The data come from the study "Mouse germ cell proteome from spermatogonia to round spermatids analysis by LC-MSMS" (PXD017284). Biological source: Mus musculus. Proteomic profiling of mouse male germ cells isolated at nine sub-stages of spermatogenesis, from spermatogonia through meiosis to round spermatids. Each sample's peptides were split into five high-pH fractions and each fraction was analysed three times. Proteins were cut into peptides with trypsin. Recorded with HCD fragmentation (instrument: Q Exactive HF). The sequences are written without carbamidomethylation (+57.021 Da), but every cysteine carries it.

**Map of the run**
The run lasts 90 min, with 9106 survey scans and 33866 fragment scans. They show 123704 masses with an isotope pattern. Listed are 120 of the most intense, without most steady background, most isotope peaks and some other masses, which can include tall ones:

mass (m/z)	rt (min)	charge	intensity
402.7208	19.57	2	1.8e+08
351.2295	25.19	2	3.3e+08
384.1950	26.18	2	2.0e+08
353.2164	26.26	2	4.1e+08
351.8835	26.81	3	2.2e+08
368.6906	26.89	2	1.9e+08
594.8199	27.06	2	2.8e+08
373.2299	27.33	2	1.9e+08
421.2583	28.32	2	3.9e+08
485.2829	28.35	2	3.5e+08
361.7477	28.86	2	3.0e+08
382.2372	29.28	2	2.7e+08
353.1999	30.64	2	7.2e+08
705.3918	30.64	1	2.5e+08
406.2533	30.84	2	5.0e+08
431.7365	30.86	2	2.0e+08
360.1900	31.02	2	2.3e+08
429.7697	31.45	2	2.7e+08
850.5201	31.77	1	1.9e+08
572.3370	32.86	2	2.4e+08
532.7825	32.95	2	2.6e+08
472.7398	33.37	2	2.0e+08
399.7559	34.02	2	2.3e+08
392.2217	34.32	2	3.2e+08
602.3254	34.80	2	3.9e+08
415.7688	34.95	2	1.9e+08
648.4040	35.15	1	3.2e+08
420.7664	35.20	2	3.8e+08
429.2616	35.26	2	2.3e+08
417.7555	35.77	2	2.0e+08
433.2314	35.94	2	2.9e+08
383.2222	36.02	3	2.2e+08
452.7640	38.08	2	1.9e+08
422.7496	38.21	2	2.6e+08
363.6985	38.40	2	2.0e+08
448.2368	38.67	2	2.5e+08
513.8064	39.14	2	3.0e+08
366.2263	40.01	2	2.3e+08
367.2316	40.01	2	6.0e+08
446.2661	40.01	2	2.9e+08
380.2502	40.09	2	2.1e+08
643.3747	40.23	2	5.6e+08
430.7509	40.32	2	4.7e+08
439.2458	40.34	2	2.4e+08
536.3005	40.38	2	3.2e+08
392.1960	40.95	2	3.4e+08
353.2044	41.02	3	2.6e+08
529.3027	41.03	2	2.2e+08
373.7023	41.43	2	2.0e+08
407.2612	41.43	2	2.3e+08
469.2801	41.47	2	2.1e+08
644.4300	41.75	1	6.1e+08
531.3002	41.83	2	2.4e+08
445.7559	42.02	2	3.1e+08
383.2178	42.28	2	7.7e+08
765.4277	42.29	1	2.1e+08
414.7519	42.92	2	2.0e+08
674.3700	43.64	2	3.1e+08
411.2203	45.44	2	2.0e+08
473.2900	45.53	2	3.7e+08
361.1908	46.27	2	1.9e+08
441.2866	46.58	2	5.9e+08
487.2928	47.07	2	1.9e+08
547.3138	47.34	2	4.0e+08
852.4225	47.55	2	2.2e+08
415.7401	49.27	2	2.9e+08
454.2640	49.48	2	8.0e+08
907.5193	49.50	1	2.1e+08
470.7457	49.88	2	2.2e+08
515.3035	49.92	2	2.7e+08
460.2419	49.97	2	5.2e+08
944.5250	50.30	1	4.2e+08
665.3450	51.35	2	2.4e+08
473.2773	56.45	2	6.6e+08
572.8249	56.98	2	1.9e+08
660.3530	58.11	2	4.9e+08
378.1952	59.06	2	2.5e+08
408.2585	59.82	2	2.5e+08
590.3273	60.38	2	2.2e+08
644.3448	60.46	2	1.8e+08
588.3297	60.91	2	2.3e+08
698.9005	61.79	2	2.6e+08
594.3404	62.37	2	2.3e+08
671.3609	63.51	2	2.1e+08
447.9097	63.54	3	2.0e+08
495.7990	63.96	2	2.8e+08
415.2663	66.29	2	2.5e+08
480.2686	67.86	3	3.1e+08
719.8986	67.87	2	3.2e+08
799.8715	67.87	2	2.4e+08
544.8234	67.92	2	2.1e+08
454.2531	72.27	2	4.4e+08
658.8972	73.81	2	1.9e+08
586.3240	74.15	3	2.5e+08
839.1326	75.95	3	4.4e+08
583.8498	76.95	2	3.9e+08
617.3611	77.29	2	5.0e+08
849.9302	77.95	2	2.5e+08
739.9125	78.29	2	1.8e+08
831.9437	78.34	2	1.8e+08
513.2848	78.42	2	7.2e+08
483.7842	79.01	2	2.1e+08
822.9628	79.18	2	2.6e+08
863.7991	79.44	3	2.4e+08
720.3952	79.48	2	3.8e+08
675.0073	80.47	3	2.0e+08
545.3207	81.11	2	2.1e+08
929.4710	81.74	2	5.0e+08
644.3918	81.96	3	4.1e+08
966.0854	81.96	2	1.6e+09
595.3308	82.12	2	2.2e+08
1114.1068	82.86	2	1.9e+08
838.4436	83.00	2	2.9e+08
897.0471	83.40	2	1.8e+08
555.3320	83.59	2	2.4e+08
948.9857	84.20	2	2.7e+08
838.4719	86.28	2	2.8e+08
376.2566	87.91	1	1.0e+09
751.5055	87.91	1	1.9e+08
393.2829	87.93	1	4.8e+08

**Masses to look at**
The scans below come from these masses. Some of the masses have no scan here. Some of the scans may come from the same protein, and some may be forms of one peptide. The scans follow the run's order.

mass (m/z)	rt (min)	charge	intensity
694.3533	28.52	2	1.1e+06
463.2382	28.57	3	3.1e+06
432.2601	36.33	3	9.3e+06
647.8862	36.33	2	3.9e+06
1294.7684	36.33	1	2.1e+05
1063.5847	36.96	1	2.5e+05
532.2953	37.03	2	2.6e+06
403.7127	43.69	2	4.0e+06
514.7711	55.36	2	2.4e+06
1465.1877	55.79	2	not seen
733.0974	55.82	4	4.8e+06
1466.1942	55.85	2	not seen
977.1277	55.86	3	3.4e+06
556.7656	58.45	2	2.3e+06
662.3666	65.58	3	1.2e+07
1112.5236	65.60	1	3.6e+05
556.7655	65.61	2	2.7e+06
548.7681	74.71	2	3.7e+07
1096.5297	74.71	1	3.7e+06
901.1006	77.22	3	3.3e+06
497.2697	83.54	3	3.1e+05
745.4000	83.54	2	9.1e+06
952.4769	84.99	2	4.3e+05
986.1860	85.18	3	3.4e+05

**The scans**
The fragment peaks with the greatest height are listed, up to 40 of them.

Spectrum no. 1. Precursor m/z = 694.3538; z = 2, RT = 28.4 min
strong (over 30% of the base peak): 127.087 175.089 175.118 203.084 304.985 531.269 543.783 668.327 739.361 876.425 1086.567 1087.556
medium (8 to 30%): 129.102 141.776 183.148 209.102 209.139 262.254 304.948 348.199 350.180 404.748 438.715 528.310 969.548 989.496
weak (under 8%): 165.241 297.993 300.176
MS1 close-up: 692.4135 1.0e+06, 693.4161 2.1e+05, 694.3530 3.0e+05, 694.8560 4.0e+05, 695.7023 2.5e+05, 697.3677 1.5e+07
Proposed sequence: AMVPLHAHPAGMR 99%
Protein: Polymerase delta-interacting protein 3 (Poldip3, Q8BG81)
Fragment assignments: 175.118 -> y1 | 531.269 -> y5 | 668.327 -> y6 | 739.361 -> y7 | 876.425 -> y8 | 438.715 -> y8++ | 1086.567 -> y10 | 543.783 -> y10++ | 203.084 -> b2 | 175.089 -> a2 | 209.102 -> internal HA | 348.199 -> internal PLH

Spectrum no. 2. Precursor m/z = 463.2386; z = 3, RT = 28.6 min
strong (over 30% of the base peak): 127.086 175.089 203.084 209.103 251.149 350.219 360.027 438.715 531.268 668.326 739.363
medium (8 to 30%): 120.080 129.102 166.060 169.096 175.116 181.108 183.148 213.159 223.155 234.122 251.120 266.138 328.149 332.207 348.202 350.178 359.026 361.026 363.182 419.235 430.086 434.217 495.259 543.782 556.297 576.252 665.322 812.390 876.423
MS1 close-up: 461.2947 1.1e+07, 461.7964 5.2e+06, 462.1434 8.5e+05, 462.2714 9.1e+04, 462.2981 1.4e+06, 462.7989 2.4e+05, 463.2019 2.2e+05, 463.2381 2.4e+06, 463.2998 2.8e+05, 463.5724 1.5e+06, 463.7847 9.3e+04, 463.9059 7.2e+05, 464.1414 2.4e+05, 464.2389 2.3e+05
The same neutral mass as scan 1, at another charge and at about the same time. The peaks in common include scan 1's b2, y1, y5, y6, y7, y8, y8++ and y10++.
Proposed sequence: AMVPLHAHPAGMR 99%
Protein: Polymerase delta-interacting protein 3 (Poldip3, Q8BG81)
Fragment assignments: 175.116 -> y1 | 363.182 -> y3 | 434.217 -> y4 | 531.268 -> y5 | 266.138 -> y5++ | 668.326 -> y6 | 739.363 -> y7 | 876.423 -> y8 | 438.715 -> y8++ | 495.259 -> y9++ | 543.782 -> y10++ | 203.084 -> b2 | 175.089 -> a2 | 169.096 -> internal PA | 181.108 -> internal HA-CO | 209.103 -> internal HA | 223.155 -> internal LH-CO | 251.149 -> internal LH | 348.202 -> internal PLH | 556.297 -> internal PLHAH

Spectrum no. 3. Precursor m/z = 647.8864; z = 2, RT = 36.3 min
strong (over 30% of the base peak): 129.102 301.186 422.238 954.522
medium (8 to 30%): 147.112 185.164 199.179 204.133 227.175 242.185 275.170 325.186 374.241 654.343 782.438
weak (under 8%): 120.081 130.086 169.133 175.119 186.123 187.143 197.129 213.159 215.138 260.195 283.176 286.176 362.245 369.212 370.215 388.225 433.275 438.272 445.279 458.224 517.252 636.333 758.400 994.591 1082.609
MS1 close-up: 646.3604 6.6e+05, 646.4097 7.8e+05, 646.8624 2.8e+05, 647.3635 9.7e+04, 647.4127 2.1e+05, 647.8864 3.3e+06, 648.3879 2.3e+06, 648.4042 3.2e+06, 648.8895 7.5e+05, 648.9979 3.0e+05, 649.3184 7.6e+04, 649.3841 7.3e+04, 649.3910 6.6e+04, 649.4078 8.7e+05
Proposed sequence: VLKPVQLTDPGK 99%
Protein: RNA 3'-terminal phosphate cyclase-like protein (Rcl1, Q9JJT0)
Fragment assignments: 147.112 -> y1 | 204.133 -> y2 | 301.186 -> y3 | 758.400 -> y7 | 954.522 -> y9 | 1082.609 -> y10 | 213.159 -> b2 | 994.591 -> b9 | 129.102 -> y1-H2O | 130.086 -> y1-NH3 | 186.123 -> y2-H2O | 283.176 -> y3-H2O | 185.164 -> a2 | 325.186 -> internal PVQ | 438.272 -> internal PVQL | 458.224 -> internal QLTD | 654.343 -> internal PVQLTD

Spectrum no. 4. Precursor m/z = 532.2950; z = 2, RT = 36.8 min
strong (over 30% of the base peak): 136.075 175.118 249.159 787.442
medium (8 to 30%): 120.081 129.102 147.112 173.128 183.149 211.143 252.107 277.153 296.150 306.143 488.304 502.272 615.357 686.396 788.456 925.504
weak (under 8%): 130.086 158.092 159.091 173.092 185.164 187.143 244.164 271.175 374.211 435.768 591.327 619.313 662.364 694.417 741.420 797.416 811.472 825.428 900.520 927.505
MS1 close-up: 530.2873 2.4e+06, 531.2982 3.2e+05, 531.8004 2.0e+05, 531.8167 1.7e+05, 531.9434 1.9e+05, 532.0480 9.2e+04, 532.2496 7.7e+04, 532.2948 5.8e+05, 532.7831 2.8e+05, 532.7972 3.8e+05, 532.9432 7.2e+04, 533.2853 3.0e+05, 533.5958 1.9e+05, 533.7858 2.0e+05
Proposed sequence: YLTALQQAR 99%
Protein: Xylosyl- and glucuronyltransferase LARGE2 (Large2, Q5XPT3)
Fragment assignments: 175.118 -> y1 | 374.211 -> y3 | 502.272 -> y4 | 615.357 -> y5 | 686.396 -> y6 | 787.442 -> y7 | 900.520 -> y8 | 277.153 -> b2 | 158.092 -> y1-NH3 | 249.159 -> a2 | 173.092 -> internal TA | 136.075 -> immonium Y

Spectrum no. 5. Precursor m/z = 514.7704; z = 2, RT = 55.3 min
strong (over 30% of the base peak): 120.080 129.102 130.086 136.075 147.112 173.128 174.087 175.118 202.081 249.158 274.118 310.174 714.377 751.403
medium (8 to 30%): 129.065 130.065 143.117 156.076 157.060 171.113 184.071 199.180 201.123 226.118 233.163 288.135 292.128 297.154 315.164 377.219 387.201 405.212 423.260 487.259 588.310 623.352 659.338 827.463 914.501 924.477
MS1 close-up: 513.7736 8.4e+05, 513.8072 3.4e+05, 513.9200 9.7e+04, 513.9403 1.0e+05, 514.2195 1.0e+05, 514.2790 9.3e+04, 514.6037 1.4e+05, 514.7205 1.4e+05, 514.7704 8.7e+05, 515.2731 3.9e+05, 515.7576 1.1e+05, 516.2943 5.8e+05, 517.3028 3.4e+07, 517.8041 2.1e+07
Proposed sequence: NSLGSFIYK 99%
Protein: Mediator of RNA polymerase II transcription subunit 8 (Med8, Q9D7W5)
Fragment assignments: 147.112 -> y1 | 310.174 -> y2 | 423.260 -> y3 | 714.377 -> y6 | 827.463 -> y7 | 914.501 -> y8 | 202.081 -> b2 | 315.164 -> b3 | 129.102 -> y1-H2O | 130.086 -> y1-NH3 | 184.071 -> b2-H2O | 297.154 -> b3-H2O | 174.087 -> a2 | 143.117 -> internal LG-CO | 171.113 -> internal LG | 173.128 -> internal SL-CO | 201.123 -> internal SL | 274.118 -> internal GSF-H2O | 292.128 -> internal GSF | 405.212 -> internal LGSF | 120.080 -> immonium F | 136.075 -> immonium Y

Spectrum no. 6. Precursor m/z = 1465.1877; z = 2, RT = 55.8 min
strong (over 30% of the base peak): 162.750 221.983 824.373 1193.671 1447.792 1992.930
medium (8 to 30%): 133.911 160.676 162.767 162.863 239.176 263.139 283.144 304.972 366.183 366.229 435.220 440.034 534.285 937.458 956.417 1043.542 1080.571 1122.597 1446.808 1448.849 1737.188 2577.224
Proposed sequence: VYYFNHITNASQWERPSGGSTVGGSSK 60%
Protein: Peptidyl-prolyl cis-trans isomerase NIMA-interacting 1 (Pin1, Q9QUR7), if the peptide is right
Fragment assignments: 435.220 -> y5 | 534.285 -> y6 | 1992.930 -> y20 | 263.139 -> b2 | 824.373 -> b6 | 937.458 -> b7

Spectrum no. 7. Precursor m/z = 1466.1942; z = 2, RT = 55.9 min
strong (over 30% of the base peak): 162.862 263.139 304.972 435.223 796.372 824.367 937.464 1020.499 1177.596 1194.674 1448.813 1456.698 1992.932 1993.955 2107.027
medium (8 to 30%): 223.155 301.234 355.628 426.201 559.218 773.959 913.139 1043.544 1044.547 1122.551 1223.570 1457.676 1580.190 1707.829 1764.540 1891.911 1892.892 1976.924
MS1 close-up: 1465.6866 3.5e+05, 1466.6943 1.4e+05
Proposed sequence: VYYFNHITNASQWERPSGGSTVGGSSK isolated at M+2 90%
Protein: Peptidyl-prolyl cis-trans isomerase NIMA-interacting 1 (Pin1, Q9QUR7)
Fragment assignments: 435.223 -> y5 | 1020.499 -> y12 | 1891.911 -> y19 | 1992.932 -> y20 | 263.139 -> b2 | 426.201 -> b3 | 824.367 -> b6 | 937.464 -> b7 | 1223.570 -> b10 | 1892.892 -> b15-NH3 | 1456.698 -> p-NH3++

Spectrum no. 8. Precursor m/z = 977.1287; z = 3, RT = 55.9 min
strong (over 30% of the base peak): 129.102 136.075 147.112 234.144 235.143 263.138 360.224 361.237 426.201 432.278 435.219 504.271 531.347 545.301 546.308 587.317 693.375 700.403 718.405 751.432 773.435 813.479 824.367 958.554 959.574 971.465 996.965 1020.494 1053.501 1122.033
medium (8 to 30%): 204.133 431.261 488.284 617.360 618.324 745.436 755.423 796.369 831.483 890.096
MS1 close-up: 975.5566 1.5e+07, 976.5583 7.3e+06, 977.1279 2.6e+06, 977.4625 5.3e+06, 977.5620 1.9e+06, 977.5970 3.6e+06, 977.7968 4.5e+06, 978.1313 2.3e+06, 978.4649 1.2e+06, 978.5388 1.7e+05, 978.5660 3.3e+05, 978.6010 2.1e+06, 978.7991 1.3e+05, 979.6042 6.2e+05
Proposed sequence: VYYFNHITNASQWERPSGGSTVGGSSK 90%
Protein: Peptidyl-prolyl cis-trans isomerase NIMA-interacting 1 (Pin1, Q9QUR7)
Fragment assignments: 147.112 -> y1 | 234.144 -> y2 | 435.219 -> y5 | 1020.494 -> y12 | 996.965 -> y20++ | 1053.501 -> y21++ | 1122.033 -> y22++ | 263.138 -> b2 | 426.201 -> b3 | 824.367 -> b6 | 129.102 -> y1-H2O | 235.143 -> a2 | 796.369 -> a6 | 971.465 -> p-NH3+++ | 136.075 -> immonium Y

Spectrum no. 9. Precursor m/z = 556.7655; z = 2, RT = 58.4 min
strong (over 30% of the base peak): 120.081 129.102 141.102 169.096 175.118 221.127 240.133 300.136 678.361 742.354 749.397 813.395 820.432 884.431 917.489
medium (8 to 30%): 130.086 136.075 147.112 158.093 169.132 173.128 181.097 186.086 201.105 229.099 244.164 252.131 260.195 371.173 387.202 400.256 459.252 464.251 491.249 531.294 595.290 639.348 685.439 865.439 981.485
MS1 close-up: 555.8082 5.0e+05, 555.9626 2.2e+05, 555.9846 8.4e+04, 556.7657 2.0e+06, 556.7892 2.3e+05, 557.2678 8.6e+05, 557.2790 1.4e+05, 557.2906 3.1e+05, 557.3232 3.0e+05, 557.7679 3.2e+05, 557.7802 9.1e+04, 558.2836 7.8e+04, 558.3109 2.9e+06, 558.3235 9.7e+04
Proposed sequence: MPAAFMGM[+15.9949]LK 95%
Protein: Prostaglandin reductase 1 (Ptgr1, Q91YR9)
Fragment assignments: 147.112 -> y1 | 260.195 -> y2 | 464.251 -> y4 | 595.290 -> y5 | 742.354 -> y6 | 813.395 -> y7 | 884.431 -> y8 | 981.485 -> y9 | 491.249 -> y9++ | 229.099 -> b2 | 300.136 -> b3 | 371.173 -> b4 | 129.102 -> y1-H2O | 130.086 -> y1-NH3 | 400.256 -> y4-CH4SO | 531.294 -> y5-CH4SO | 678.361 -> y6-CH4SO | 749.397 -> y7-CH4SO | 820.432 -> y8-CH4SO | 917.489 -> y9-CH4SO | 201.105 -> a2 | 240.133 -> internal PAA | 387.202 -> internal PAAF | 120.081 -> immonium F

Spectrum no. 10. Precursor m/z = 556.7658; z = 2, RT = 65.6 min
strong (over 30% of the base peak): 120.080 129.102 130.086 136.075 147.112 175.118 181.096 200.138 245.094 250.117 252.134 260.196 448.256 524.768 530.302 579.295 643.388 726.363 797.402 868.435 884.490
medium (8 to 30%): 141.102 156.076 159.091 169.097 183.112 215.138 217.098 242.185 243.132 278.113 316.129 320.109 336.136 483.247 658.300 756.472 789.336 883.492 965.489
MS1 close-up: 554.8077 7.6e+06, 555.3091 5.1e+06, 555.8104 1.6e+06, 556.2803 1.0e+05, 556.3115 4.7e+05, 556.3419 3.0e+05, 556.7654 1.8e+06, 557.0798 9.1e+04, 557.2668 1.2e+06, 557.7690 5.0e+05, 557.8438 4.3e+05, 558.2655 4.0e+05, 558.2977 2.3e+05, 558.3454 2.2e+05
Proposed sequence: M[+15.9949]PAAFMGMLK 99%
Protein: Prostaglandin reductase 1 (Ptgr1, Q91YR9)
Fragment assignments: 147.112 -> y1 | 260.196 -> y2 | 448.256 -> y4 | 579.295 -> y5 | 726.363 -> y6 | 797.402 -> y7 | 868.435 -> y8 | 965.489 -> y9 | 483.247 -> y9++ | 245.094 -> b2 | 316.129 -> b3 | 129.102 -> y1-H2O | 130.086 -> y1-NH3 | 242.185 -> y2-H2O | 181.096 -> b2-CH4SO | 252.134 -> b3-CH4SO | 658.300 -> b7-CH4SO | 789.336 -> b8-CH4SO | 217.098 -> a2 | 524.768 -> p-CH4SO++ | 141.102 -> internal PA-CO | 169.097 -> internal PA | 320.109 -> internal MGM | 336.136 -> internal FMG | 120.080 -> immonium F

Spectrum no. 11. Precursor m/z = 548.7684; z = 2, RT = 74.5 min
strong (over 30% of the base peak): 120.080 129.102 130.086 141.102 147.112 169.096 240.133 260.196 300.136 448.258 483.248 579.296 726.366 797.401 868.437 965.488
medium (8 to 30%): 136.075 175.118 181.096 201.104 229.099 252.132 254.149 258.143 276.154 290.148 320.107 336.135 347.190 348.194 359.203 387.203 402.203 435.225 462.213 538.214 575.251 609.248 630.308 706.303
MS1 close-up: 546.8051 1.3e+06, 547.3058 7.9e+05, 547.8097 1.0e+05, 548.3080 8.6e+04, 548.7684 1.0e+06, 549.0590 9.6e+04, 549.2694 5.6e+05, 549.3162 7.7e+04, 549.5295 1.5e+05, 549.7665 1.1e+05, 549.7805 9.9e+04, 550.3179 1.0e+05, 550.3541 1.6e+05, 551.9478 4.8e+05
Compared with scan 9, the neutral mass is about 15.99 Da lighter. Shared peaks include scan 9's b2, b3, y1 and y2. Moved by the same mass: scan 9's y4 to 448.258, y5 to 579.296, y6 to 726.366, y7 to 797.401, y8 to 868.437.
Proposed sequence: MPAAFMGMLK 99%
Protein: Prostaglandin reductase 1 (Ptgr1, Q91YR9)
Fragment assignments: 147.112 -> y1 | 260.196 -> y2 | 448.258 -> y4 | 579.296 -> y5 | 290.148 -> y5++ | 726.366 -> y6 | 797.401 -> y7 | 868.437 -> y8 | 965.488 -> y9 | 483.248 -> y9++ | 229.099 -> b2 | 300.136 -> b3 | 706.303 -> b7 | 129.102 -> y1-H2O | 130.086 -> y1-NH3 | 201.104 -> a2 | 141.102 -> internal PA-CO | 169.096 -> internal PA | 240.133 -> internal PAA | 320.107 -> internal MGM | 336.135 -> internal FMG | 387.203 -> internal PAAF | 120.080 -> immonium F

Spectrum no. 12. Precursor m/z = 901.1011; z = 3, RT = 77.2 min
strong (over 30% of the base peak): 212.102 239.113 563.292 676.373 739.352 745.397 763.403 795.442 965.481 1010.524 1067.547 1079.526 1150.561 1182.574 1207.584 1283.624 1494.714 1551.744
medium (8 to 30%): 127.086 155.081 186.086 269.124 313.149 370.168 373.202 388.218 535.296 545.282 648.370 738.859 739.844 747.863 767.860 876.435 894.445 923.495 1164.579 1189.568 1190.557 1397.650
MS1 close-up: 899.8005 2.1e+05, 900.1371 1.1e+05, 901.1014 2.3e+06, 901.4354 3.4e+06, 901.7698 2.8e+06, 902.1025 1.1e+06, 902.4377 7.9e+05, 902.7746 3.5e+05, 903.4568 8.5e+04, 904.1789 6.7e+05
Proposed sequence: no reliable match

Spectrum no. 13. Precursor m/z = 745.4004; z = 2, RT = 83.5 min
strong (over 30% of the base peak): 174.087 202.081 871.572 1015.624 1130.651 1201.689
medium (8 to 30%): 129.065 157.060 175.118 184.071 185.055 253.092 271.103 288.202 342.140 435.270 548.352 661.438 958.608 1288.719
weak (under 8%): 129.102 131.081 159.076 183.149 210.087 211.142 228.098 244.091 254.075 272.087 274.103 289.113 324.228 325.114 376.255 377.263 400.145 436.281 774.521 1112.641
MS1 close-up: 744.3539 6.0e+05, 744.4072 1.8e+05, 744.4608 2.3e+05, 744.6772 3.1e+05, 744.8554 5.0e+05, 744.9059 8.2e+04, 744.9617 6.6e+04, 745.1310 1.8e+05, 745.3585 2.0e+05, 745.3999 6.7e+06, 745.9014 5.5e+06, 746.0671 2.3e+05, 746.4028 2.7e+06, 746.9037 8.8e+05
Proposed sequence: NSSADGSPLLLFLR 99%
Protein: Nucleolar protein 9 (Nop9, Q8BMC4)
Fragment assignments: 175.118 -> y1 | 288.202 -> y2 | 435.270 -> y3 | 548.352 -> y4 | 661.438 -> y5 | 774.521 -> y6 | 871.572 -> y7 | 958.608 -> y8 | 1015.624 -> y9 | 1130.651 -> y10 | 1201.689 -> y11 | 1288.719 -> y12 | 202.081 -> b2 | 289.113 -> b3 | 1112.641 -> y10-H2O | 184.071 -> b2-H2O | 185.055 -> b2-NH3 | 271.103 -> b3-H2O | 272.087 -> b3-NH3 | 342.140 -> b4-H2O | 174.087 -> a2 | 131.081 -> internal SA-CO | 159.076 -> internal SA | 183.149 -> internal PL-CO | 211.142 -> internal PL | 244.091 -> internal ADG | 274.103 -> internal SAD | 324.228 -> internal PLL

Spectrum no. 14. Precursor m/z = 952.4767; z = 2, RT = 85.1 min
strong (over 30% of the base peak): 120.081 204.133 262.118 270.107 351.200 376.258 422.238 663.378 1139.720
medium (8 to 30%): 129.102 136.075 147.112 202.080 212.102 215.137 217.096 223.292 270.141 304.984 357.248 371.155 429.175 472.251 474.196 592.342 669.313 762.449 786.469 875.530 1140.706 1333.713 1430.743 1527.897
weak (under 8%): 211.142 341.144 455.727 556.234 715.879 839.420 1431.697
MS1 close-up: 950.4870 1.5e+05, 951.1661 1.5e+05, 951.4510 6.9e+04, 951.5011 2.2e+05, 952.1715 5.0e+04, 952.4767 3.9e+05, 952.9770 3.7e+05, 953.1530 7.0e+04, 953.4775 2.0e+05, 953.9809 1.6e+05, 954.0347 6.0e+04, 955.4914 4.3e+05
Proposed sequence: [-17.0265]-QTFNPGDTNALVAAVAFGK 99%
Protein: Mediator of RNA polymerase II transcription subunit 8 (Med8, Q9D7W5)
Fragment assignments: 147.112 -> y1 | 204.133 -> y2 | 351.200 -> y3 | 422.238 -> y4 | 592.342 -> y6 | 663.378 -> y7 | 762.449 -> y8 | 875.530 -> y9 | 1333.713 -> y14 | 1430.743 -> y15 | 715.879 -> y15++ | 474.196 -> b4 | 129.102 -> y1-H2O | 212.102 -> internal NP | 262.118 -> internal FN | 270.107 -> internal PGD | 371.155 -> internal PGDT | 556.234 -> internal PGDTNA | 120.081 -> immonium F

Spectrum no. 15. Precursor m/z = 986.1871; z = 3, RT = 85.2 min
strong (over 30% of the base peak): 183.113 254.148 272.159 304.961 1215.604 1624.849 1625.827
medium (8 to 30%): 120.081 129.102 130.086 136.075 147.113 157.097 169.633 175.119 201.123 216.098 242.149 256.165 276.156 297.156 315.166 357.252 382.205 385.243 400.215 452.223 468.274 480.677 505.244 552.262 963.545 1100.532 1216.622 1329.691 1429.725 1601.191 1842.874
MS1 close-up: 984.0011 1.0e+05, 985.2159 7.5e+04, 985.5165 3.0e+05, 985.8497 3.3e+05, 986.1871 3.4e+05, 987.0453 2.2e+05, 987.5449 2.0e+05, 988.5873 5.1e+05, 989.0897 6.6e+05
Proposed sequence: unknown

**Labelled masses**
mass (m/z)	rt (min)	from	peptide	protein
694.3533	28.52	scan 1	AMVPLHAHPAGMR	Poldip3
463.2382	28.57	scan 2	AMVPLHAHPAGMR	Poldip3
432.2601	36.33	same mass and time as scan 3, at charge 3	VLKPVQLTDPGK	Rcl1
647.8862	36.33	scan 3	VLKPVQLTDPGK	Rcl1
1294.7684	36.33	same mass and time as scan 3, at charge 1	VLKPVQLTDPGK	Rcl1
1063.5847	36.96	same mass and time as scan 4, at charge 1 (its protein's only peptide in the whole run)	YLTALQQAR	Large2 (rests on one peptide)
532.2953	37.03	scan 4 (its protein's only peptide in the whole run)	YLTALQQAR	Large2 (rests on one peptide)
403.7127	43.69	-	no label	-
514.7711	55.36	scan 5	NSLGSFIYK	Med8
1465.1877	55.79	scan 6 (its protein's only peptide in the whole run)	VYYFNHITNASQWERPSGGSTVGGSSK (uncertain)	Pin1, if the peptide is right (rests on one peptide)
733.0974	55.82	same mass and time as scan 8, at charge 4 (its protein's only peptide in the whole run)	VYYFNHITNASQWERPSGGSTVGGSSK	Pin1 (rests on one peptide)
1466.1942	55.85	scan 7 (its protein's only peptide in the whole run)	VYYFNHITNASQWERPSGGSTVGGSSK isolated at M+2	Pin1 (rests on one peptide)
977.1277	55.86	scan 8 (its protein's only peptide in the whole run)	VYYFNHITNASQWERPSGGSTVGGSSK	Pin1 (rests on one peptide)
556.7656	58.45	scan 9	MPAAFMGM[+15.9949]LK	Ptgr1
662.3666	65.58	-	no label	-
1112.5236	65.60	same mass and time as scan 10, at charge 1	M[+15.9949]PAAFMGMLK	Ptgr1
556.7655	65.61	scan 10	M[+15.9949]PAAFMGMLK	Ptgr1
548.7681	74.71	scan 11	MPAAFMGMLK	Ptgr1
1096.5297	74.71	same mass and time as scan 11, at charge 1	MPAAFMGMLK	Ptgr1
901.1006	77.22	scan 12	no label	-
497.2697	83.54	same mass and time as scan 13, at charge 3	NSSADGSPLLLFLR	Nop9
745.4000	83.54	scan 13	NSSADGSPLLLFLR	Nop9
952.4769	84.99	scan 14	[-17.0265]-QTFNPGDTNALVAAVAFGK	Med8
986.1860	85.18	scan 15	no label	-

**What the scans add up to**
- Scans 5 and 14: 2 peptides of Mediator of RNA polymerase II transcription subunit 8 (Med8, Q9D7W5). These scans cover residues 24-32 and 171-189 of its 268 residues.